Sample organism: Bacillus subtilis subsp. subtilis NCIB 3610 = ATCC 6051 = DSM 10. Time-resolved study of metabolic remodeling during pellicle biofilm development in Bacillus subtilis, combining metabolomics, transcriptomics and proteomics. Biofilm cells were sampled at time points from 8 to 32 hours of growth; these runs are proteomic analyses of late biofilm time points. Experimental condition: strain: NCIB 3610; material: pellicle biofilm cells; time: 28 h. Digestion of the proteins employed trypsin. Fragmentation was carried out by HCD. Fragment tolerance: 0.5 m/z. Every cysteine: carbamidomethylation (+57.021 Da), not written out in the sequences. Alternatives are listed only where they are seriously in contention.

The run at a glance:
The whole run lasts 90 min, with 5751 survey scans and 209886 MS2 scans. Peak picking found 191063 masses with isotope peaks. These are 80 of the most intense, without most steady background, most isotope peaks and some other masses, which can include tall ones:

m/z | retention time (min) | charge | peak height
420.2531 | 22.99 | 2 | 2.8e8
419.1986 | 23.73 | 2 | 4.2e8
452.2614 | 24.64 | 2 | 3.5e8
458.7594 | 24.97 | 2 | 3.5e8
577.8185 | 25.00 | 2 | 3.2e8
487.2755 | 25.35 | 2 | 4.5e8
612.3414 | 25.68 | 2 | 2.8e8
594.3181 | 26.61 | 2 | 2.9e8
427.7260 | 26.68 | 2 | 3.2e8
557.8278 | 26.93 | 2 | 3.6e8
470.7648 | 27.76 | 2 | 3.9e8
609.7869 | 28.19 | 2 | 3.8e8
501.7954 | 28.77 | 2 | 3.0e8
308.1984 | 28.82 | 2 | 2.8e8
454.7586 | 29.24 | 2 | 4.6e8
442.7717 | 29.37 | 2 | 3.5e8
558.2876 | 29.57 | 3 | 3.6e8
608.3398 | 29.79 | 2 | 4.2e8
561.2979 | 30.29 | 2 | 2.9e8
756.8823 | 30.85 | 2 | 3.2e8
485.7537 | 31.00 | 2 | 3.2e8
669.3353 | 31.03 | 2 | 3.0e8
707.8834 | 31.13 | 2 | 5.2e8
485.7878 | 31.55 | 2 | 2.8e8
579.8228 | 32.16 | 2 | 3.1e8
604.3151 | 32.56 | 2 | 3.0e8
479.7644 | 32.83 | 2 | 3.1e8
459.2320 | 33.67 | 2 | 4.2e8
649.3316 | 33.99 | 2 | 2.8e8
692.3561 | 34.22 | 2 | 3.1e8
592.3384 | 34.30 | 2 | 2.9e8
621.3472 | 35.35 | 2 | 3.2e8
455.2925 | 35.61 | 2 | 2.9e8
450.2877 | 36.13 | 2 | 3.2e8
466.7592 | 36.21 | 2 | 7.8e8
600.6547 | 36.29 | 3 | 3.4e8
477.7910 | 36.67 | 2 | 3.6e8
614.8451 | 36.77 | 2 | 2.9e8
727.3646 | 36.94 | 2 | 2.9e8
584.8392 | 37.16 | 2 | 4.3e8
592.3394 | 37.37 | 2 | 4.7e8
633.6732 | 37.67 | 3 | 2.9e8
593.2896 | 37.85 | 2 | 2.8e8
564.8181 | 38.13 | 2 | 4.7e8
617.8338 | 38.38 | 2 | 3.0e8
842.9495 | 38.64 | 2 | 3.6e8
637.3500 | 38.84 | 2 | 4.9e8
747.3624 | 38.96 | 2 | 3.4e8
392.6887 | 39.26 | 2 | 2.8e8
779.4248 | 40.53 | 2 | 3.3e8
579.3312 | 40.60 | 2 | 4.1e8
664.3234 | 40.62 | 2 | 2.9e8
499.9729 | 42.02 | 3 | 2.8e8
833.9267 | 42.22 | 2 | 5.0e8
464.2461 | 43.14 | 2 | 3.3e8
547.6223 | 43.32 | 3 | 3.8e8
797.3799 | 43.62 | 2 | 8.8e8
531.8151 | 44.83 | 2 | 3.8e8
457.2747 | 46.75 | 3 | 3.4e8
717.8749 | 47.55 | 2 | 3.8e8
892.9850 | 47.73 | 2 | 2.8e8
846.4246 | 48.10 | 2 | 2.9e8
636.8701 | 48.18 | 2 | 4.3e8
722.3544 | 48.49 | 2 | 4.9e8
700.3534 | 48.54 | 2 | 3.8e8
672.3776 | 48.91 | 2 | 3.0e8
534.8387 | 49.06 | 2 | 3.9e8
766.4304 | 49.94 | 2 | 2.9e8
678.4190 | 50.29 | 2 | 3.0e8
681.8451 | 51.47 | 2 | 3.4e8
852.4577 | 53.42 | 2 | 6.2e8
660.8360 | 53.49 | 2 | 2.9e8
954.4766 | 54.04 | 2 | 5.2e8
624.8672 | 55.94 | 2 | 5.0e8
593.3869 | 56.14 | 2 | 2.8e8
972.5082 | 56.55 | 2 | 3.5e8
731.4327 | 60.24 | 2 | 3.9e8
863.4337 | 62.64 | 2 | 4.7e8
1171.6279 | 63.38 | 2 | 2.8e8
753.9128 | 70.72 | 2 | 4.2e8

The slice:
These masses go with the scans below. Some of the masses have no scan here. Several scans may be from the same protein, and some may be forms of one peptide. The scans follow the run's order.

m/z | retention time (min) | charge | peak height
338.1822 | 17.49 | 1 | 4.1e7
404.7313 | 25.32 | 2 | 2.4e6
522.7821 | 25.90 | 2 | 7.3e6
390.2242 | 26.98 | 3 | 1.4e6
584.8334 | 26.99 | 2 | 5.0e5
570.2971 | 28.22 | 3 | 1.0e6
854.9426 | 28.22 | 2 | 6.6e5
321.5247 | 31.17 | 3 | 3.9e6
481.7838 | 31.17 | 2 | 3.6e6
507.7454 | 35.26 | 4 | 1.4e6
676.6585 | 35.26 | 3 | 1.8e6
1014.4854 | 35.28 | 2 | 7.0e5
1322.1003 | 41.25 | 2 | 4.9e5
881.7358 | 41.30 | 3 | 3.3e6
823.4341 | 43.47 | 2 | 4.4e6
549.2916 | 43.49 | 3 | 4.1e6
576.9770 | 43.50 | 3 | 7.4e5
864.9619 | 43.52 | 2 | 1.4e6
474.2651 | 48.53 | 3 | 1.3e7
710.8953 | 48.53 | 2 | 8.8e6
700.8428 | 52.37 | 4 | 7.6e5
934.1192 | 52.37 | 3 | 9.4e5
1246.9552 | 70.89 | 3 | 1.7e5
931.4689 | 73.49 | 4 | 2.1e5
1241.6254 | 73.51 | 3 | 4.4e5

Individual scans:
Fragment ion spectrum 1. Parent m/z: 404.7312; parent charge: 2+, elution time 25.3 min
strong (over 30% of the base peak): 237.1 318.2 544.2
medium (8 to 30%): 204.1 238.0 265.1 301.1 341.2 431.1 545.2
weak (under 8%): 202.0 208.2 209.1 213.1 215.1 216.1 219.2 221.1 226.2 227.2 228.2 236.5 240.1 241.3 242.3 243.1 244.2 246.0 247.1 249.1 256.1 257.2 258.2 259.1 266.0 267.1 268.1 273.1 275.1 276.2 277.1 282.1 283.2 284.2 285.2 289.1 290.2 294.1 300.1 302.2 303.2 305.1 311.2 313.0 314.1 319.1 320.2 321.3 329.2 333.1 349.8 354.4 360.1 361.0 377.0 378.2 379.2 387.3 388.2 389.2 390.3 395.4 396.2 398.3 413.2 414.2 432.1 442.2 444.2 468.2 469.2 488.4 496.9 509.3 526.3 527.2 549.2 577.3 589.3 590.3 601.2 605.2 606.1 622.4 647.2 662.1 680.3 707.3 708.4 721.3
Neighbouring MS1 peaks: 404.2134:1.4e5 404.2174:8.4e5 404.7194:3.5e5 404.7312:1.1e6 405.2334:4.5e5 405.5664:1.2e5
Candidates:
- TYLINGK (confidence 99%)
Explained peaks:
y2 204.1
a2 237.1
b2 265.1
y3-17 301.1
y3 318.2
y4-17 414.2
y4 431.1
y4+i 432.1
y5-17 527.2
y5 544.2
y5+i 545.2
y6 707.3
y6+i 708.4

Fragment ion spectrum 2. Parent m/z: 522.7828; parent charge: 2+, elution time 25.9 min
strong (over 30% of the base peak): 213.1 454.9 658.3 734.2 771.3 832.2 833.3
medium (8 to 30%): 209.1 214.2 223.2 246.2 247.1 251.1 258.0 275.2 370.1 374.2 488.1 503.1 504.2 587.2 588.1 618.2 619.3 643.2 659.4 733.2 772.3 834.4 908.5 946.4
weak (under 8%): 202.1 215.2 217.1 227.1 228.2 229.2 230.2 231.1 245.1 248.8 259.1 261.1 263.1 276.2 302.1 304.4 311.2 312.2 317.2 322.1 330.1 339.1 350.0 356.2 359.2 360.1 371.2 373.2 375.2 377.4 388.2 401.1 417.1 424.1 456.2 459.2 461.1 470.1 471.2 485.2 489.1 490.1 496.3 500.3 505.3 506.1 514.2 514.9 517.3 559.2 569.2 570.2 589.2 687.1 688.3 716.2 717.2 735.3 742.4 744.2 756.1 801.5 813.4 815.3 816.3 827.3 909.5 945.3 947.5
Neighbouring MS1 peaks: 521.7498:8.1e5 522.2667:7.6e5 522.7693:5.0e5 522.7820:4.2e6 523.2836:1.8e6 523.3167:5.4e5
Candidates:
- VLVDDEGAVK (confidence 90%)
Explained peaks:
b2 213.1
y2 246.2
y3 317.2
y4 374.2
y5-18 485.2
y5 503.1
y6 618.2
y7 733.2
y8 832.2

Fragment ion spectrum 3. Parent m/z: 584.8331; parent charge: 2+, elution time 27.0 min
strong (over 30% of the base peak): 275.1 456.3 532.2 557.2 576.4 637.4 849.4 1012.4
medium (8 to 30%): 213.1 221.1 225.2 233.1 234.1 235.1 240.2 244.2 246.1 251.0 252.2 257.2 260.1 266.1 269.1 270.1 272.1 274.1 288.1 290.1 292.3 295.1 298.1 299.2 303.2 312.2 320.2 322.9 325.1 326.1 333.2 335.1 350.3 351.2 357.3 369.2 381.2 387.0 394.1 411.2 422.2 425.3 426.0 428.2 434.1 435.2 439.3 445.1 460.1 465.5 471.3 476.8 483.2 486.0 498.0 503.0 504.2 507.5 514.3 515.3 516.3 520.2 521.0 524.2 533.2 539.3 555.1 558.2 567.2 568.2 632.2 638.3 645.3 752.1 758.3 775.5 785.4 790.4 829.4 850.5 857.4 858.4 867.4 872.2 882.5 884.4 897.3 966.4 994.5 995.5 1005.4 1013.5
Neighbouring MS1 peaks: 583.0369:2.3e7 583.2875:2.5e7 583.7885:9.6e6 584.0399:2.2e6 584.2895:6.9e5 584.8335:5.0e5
Candidates:
- RYPDLIVHR (confidence 99%)
Explained peaks:
y2-17 295.1
b2-17 303.2
y2 312.2
b2 320.2
y3 411.2
y4 524.2
b4 532.2
b4+i 533.2
y5 637.4
y5+i 638.3
b5 645.3
b6 758.3
y7 849.4
y7+i 850.5
b7 857.4
b7+i 858.4
b8 994.5
y8 1012.4
y8+i 1013.5

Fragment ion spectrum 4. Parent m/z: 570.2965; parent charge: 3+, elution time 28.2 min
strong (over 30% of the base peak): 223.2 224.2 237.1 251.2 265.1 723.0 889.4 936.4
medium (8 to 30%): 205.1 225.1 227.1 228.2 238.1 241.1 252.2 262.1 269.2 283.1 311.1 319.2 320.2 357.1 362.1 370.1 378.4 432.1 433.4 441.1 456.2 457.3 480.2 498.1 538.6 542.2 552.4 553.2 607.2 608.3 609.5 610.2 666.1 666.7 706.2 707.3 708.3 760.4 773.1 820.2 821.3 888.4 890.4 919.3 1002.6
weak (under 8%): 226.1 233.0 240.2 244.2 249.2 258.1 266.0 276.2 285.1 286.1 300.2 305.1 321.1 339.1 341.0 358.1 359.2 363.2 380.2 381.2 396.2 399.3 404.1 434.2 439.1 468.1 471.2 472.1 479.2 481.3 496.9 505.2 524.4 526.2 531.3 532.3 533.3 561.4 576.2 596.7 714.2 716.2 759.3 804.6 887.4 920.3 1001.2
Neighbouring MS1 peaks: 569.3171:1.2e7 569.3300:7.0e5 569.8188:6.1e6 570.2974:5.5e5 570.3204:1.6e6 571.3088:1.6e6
Candidates:
- TYLINGKVDEATQEK (confidence 99%)
Explained peaks:
a2 237.1
y2-18 258.1
b2 265.1
y2 276.2
y3 404.1
y4 505.2
y9(2+) 524.4
y5 576.2
y12(2+) 666.7
y13(2+) 723.0
y7 820.2
y7+i 821.3
b8 889.4
b8+i 890.4
y8 919.3
y8+i 920.3

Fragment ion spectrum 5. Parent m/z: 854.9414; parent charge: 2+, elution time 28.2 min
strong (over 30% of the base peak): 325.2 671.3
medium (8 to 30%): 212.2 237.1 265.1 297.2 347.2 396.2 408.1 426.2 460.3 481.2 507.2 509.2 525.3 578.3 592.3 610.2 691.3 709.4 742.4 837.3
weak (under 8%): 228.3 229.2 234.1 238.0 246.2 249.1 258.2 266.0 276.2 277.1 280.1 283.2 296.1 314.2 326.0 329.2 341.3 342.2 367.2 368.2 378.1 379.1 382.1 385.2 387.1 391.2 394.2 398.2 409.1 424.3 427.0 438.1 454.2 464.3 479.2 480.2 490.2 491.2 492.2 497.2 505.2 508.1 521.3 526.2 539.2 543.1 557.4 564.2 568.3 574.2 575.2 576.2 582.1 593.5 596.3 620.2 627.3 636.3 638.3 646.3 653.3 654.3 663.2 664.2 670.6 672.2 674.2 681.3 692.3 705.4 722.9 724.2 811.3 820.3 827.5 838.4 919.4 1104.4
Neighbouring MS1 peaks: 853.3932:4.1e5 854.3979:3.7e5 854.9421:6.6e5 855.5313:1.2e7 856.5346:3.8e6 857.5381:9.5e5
Same neutral mass as scan 4, in a different charge state and at about the same time. The peaks in common include scan 4's b2, y7 and y8.
Candidates:
- TYLINGKVDEATQEK (confidence 90%)
Explained peaks:
a2 237.1
b2 265.1
b3 378.1
b3+i 379.1
y8(2+) 460.3
y11(2+) 610.2
y7 820.3
y8 919.4

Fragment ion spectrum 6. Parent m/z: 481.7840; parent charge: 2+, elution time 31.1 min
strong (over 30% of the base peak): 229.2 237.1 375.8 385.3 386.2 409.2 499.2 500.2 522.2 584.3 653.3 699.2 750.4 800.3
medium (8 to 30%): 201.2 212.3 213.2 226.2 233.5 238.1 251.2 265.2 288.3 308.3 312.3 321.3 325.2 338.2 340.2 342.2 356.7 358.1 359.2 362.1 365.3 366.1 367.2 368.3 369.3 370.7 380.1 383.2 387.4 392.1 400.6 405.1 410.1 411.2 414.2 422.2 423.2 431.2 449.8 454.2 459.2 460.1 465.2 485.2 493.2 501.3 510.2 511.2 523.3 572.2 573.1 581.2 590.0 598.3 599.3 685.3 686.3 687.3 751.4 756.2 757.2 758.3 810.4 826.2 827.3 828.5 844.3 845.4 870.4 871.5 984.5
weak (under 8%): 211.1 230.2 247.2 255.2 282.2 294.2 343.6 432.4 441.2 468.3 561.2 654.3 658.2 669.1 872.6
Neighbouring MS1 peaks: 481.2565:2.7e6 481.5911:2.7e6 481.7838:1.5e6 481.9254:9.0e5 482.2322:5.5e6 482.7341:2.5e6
Candidates:
- VIPMIPHR (confidence 90%)
Explained peaks:
a3 282.2
y2-18 294.2
y2 312.3
y6(2+) 375.8
y3 409.2
y3+i 410.1
b4 441.2
y4 522.2
y4+i 523.3
y5 653.3
y5+i 654.3
y6 750.4
y6+i 751.4

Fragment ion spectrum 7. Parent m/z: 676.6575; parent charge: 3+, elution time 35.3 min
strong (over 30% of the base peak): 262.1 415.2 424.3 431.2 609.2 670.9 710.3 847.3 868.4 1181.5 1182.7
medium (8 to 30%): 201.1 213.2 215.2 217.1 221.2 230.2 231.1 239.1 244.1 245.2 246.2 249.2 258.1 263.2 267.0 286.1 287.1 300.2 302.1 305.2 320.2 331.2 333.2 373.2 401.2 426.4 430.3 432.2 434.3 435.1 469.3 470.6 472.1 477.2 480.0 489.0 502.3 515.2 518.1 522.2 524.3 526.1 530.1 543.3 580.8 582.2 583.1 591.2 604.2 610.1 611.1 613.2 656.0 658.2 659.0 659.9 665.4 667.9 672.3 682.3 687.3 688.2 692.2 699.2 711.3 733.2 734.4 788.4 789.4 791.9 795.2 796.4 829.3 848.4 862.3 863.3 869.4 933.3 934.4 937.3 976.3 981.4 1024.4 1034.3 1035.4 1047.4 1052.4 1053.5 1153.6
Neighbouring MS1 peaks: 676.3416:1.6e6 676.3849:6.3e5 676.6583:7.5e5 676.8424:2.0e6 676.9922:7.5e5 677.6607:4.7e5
Candidates:
- WAERLPDIAEHTSSMER (confidence 99%)
Explained peaks:
b2 258.1
y4(2+) 262.1
y2-18 286.1
y2-17 287.1
y7(2+) 424.3
y3 435.1
a4 or y9-18(2+) 515.2
y4 522.2
y9(2+) 524.3
b4 543.3
y10(2+) 580.8
y5 609.2
y5+i 610.1
b11(2+) 659.9
parent-18(3+) 670.9
y6 710.3
y6+i 711.3
y7-18 829.3
y7 847.3
y7+i 848.4
b7 868.4
b7+i 869.4
y8 976.3
b8 981.4
y9 1047.4
b9 1052.4
b9+i 1053.5
b10 1181.5
b10+i 1182.7

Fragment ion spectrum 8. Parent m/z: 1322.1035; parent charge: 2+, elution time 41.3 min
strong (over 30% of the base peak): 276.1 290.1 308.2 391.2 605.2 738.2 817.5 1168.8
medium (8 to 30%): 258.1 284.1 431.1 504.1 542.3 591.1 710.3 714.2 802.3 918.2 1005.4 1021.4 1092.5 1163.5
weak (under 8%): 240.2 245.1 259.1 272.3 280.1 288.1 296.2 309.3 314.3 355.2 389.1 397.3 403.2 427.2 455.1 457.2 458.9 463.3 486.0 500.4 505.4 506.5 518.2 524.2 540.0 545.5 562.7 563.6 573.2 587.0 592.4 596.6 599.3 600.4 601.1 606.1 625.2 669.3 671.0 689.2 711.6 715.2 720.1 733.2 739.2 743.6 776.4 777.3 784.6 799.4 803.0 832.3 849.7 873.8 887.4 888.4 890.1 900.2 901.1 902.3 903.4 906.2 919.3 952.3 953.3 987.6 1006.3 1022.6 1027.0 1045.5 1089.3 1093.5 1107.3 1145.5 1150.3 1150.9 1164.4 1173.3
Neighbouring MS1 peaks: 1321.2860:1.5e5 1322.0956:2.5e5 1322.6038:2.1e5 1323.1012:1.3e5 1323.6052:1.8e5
Candidates:
- HGLPGEFPADAMEQASSTPDTIDEK (confidence 99%)
Explained peaks:
y2-18 258.1
y2 276.1
a3 280.1
b3-18 290.1
b3 308.2
y3 391.2
y4 504.1
b6-18 573.2
b6 591.1
y5 605.2
y5+i 606.1
a7 710.3
b7 738.2
b7+i 739.2
y7 817.5
y8 918.2
y8+i 919.3
y9 1005.4
y9+i 1006.3
b10 1021.4
y10 or b11 1092.5
y11 1163.5
y11+i 1164.4
y22(2+) 1168.8

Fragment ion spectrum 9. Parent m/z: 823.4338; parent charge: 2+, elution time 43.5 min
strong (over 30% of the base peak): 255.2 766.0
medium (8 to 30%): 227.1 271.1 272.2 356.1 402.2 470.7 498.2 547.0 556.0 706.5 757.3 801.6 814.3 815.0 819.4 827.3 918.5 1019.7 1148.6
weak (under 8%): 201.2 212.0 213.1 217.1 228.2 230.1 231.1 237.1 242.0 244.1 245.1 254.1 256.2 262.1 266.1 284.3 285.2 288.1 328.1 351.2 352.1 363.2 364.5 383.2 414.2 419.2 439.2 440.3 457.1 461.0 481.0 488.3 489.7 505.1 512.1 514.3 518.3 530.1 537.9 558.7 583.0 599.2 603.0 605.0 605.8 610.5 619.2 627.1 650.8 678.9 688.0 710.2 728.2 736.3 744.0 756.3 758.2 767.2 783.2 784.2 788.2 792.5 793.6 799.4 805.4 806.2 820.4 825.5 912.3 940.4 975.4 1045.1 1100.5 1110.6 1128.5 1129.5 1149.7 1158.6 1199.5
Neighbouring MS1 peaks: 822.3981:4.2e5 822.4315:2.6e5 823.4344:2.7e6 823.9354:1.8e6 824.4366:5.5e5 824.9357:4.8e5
Candidates:
- DRPEETVISTVMLR (confidence 99%)
Explained peaks:
a2 244.1
b2-18 254.1
b2-17 255.2
y2-17 271.1
b2 272.2
y2 288.1
b3-18 351.2
y3-17 402.2
y3 419.2
b8(2+) 470.7
b4 498.2
y4 518.3
a5 599.2
y6 706.5
b6-18 710.2
b6 728.2
y13(2+) 766.0
parent-18(2+) 814.3
y7 819.4
y7+i 820.4
b7 827.3
y8 918.5
b8 940.4
y9 1019.7
b10-18 1110.6
b10 1128.5
b10+i 1129.5
y10 1148.6
y10+i 1149.7

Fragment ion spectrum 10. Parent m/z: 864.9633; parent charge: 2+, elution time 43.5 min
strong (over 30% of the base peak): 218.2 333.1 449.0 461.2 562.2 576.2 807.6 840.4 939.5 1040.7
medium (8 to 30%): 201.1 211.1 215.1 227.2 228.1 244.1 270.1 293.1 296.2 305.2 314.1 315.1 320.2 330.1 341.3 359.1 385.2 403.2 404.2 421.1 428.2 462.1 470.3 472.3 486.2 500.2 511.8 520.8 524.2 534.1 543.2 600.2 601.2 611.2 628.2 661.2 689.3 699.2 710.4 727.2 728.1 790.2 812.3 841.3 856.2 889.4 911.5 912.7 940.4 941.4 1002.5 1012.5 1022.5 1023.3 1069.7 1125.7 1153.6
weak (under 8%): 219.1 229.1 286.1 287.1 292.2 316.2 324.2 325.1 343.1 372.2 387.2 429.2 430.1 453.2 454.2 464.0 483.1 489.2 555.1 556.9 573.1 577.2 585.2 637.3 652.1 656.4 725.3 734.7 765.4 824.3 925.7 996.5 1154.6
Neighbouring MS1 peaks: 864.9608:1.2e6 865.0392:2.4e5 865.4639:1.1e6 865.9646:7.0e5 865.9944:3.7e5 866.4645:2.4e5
Candidates:
- DLRDQVIVTIDGADAK (confidence 99%)
Explained peaks:
a2 or y2-17 201.1
y2 218.2
y3-18 315.1
y3 333.1
b3 385.2
y4 404.2
y5 461.2
y5+i 462.1
b4-17 483.1
b4 500.2
y6 576.2
y6+i 577.2
a5 600.2
b5-17 611.2
b5 628.2
y7 689.3
b6-17 710.4
b6 727.2
b6+i 728.1
y15(2+) 807.6
a7 812.3
b7 840.4
b7+i 841.3
y9 889.4
b8 939.5
b8+i 940.4
y10 1002.5
a9 1012.5
b9-18 1022.5
b9-18+i 1023.3
b10 1153.6
b10+i 1154.6

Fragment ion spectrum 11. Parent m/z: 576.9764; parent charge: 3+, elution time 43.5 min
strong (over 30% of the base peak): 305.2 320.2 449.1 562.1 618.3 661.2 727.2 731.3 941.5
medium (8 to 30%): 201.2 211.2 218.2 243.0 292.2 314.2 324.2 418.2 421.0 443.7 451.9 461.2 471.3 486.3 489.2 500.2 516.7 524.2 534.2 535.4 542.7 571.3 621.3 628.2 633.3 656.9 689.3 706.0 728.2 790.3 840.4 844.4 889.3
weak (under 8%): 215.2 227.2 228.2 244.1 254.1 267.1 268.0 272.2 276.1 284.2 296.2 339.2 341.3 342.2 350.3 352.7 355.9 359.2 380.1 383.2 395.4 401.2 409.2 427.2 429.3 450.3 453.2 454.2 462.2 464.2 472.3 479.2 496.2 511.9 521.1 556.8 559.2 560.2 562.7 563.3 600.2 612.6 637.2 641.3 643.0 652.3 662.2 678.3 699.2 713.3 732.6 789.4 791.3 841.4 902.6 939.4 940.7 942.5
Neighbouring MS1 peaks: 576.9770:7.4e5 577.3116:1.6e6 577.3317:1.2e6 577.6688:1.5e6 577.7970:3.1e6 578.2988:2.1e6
The same neutral mass as scan 10, in a different charge state and at about the same time. Shared peaks include that scan's b5, b6, b7, b8, y2, y5, y7 and y9.
Candidates:
- DLRDQVIVTIDGADAK (confidence 99%)
Explained peaks:
a2 or y2-17 201.2
b2-18 211.2
y2 218.2
y5 461.2
y5+i 462.2
b4 500.2
parent-18(3+) 571.3
b5 628.2
y7 689.3
b6 727.2
b6+i 728.2
y8 790.3
y8+i 791.3
b7 840.4
b7+i 841.4
y9 889.3
b8 939.4

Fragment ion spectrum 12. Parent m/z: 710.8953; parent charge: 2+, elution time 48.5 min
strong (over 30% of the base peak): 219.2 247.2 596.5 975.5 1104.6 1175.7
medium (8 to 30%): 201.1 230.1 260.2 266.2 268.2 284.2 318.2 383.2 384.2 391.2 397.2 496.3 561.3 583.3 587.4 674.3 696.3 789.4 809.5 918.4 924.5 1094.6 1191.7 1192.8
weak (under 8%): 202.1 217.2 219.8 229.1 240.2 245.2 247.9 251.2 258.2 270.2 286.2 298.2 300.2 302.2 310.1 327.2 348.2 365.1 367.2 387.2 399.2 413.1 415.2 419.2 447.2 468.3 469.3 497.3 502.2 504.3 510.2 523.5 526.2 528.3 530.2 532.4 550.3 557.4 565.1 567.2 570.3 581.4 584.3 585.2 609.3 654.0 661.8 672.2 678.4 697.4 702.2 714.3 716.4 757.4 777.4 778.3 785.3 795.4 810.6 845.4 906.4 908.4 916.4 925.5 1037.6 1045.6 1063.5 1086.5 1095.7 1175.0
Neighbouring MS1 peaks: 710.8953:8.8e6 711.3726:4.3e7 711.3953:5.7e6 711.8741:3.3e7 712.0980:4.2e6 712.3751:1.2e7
Candidates:
- NDPGIDILSVIHK (confidence 99%)
Explained peaks:
b2 230.1
y2 284.2
b3-17 310.1
b3 327.2
y3 397.2
y4 496.3
y5 583.3
y11-18(2+) 587.4
y11(2+) 596.5
y6-18 678.4
y6 696.3
y6+i 697.4
y7 809.5
y7+i 810.6
b9-17 908.4
y8 924.5
y9 1037.6
y10 1094.6
y10+i 1095.7
y11 1191.7
y11+i 1192.8

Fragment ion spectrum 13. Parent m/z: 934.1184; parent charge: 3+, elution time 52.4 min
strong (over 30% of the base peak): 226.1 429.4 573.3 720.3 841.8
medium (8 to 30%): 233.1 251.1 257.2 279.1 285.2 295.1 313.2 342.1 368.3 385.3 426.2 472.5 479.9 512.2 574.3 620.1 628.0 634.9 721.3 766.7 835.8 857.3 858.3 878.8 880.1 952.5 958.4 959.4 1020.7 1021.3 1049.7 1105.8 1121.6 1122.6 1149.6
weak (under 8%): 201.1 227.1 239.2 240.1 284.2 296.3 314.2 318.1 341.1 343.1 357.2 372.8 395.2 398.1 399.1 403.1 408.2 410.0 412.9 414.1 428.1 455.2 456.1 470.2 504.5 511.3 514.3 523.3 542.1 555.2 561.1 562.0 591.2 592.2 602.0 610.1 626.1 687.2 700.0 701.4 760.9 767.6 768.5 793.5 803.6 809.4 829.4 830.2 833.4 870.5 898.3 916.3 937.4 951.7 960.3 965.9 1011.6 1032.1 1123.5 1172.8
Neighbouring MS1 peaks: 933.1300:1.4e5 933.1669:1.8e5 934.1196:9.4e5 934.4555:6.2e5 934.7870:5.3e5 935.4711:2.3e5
Candidates:
- YDPQSLGHFGLSTEFYTHFTSPIR (confidence 99%)
Explained peaks:
a2 251.1
b2 279.1
y3-17 368.3
y3 385.3
y7(2+) 429.4
y8(2+) 479.9
y5 573.3
y5+i 574.3
b5 591.2
y10(2+) or y16(3+) 634.9
y6 720.3
y6+i 721.3
b14(2+) or y20(3+) 766.7
y13(2+) 793.5
y22(3+) 841.8
y7 857.3
y7+i 858.3
y15(2+) 878.8
y23(3+) 880.1
b8 898.3
y16(2+) 952.5
y8 958.4
y17(2+) 1020.7
y19(2+) or b19-18(2+) 1105.8
y9 1121.6
y20(2+) 1149.6

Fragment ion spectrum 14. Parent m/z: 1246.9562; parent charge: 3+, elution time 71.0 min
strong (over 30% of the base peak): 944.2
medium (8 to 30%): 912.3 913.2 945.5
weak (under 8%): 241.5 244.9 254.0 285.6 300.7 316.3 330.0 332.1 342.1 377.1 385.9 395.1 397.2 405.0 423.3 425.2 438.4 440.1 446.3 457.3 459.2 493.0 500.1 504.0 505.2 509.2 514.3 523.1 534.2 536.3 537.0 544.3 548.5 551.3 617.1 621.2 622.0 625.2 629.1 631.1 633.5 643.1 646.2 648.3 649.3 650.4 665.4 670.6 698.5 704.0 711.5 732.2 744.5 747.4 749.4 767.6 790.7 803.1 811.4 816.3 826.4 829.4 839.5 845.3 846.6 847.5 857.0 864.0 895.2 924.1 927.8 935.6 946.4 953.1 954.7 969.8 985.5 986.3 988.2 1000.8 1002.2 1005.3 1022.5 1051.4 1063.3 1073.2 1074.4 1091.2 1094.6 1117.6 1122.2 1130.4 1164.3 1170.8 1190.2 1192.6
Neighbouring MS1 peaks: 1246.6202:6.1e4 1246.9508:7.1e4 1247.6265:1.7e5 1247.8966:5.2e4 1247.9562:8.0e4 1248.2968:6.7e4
Candidates:
- GFAFLLPEDTSLSDVFIPPNELNTAM[+15.9949]NGDIVMVR (confidence 85%)
- something else (confidence 15%)
Explained peaks:
b4 423.3
b5 536.3
b6 649.3
b6+i 650.4
y17(2+) 944.2

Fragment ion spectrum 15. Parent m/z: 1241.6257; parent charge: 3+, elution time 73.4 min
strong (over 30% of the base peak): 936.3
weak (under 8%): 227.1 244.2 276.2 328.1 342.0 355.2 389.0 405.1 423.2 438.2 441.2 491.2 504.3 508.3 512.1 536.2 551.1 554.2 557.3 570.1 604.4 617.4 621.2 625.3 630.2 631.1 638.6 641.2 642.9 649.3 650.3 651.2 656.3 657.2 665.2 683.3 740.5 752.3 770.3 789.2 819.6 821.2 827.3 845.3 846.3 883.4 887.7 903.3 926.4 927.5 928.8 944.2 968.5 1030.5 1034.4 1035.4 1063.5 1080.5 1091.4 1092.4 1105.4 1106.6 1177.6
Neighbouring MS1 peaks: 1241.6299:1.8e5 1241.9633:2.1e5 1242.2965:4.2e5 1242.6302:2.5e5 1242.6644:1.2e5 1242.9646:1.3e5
Relative to scan 14, this peptide measures about 15.99 Da lighter. Recurring here: scan 14's b5 and b6. Shifted by that mass, divided by the ion's charge: scan 14's y17(2+) to 936.3.
Candidates:
- GFAFLLPEDTSLSDVFIPPNELNTAMNGDIVMVR (confidence 90%)
Explained peaks:
b3 276.2
y4 504.3
a5 508.3
b5 536.2
y5 617.4
b6 649.3
b6+i 650.3
y17(2+) 936.3
y9 1034.4
y9+i 1035.4
y10 1105.4
y10+i 1106.6

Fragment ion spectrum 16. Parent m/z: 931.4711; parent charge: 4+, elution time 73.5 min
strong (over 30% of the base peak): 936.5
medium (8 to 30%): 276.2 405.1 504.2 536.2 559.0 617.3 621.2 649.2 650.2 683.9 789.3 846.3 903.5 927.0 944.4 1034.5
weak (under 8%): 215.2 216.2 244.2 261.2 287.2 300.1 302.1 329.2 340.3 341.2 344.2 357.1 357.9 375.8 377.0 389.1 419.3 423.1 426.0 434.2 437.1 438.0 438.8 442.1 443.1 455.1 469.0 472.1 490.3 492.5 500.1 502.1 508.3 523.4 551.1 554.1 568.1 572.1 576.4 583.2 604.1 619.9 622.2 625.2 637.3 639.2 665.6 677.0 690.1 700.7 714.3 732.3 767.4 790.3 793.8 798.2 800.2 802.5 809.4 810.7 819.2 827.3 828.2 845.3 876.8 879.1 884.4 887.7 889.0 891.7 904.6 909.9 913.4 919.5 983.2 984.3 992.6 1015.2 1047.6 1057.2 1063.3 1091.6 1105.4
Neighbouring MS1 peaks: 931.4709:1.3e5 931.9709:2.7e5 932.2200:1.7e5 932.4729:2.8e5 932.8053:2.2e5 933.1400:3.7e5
Same neutral mass as scan 15, at another charge and at about the same time. Shared peaks include scan 15's b3, b5, b6, y4, y5, y9 and y10.
Candidates:
- GFAFLLPEDTSLSDVFIPPNELNTAMNGDIVMVR (confidence 90%)
Explained peaks:
b3 276.2
y3 405.1
b4 423.1
y4 504.2
b5 536.2
y5 617.3
b6 649.2
y6 732.3
y7 789.3
y7+i 790.3
y8 903.5
y8+i 904.6
y9 1034.5
b10 1091.6
y10 1105.4

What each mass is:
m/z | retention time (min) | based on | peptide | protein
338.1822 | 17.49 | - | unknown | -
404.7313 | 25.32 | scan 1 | TYLINGK | rnr
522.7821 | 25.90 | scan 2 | VLVDDEGAVK | rnr
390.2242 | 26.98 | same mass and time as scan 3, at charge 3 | RYPDLIVHR | rnr
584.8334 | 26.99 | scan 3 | RYPDLIVHR | rnr
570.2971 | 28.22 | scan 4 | TYLINGKVDEATQEK | rnr
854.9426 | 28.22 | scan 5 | TYLINGKVDEATQEK | rnr
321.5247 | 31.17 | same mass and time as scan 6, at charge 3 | VIPMIPHR | rnr
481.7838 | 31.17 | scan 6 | VIPMIPHR | rnr
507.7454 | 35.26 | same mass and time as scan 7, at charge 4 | WAERLPDIAEHTSSMER | rnr
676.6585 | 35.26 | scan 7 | WAERLPDIAEHTSSMER | rnr
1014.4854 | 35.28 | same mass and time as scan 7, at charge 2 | WAERLPDIAEHTSSMER | rnr
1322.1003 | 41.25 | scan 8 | HGLPGEFPADAMEQASSTPDTIDEK | rnr
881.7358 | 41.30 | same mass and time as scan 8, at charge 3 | HGLPGEFPADAMEQASSTPDTIDEK | rnr
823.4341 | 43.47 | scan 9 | DRPEETVISTVMLR | rnr
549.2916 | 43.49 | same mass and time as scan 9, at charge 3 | DRPEETVISTVMLR | rnr
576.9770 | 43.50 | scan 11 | DLRDQVIVTIDGADAK | rnr
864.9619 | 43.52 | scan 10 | DLRDQVIVTIDGADAK | rnr
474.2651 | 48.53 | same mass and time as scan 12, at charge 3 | NDPGIDILSVIHK | rnr
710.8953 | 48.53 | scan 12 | NDPGIDILSVIHK | rnr
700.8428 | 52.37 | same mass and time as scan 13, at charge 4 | YDPQSLGHFGLSTEFYTHFTSPIR | rnr
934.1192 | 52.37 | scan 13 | YDPQSLGHFGLSTEFYTHFTSPIR | rnr
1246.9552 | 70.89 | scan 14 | GFAFLLPEDTSLSDVFIPPNELNTAM[+15.9949]NGDIVMVR | rnr
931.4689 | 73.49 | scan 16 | GFAFLLPEDTSLSDVFIPPNELNTAMNGDIVMVR | rnr
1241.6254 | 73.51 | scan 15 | GFAFLLPEDTSLSDVFIPPNELNTAMNGDIVMVR | rnr

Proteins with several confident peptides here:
- Scans 1, 2, 3, 4, 5, 6, 7, 8, 9, 10, 11, 12, 13, 14, 15 and 16: 12 peptides of Ribonuclease R (rnr, O32231). These scans cover residues 82-115, 206-243, 250-265, 317-324, 425-434, 518-531, 538-570 and 574-605 of its 779 residues.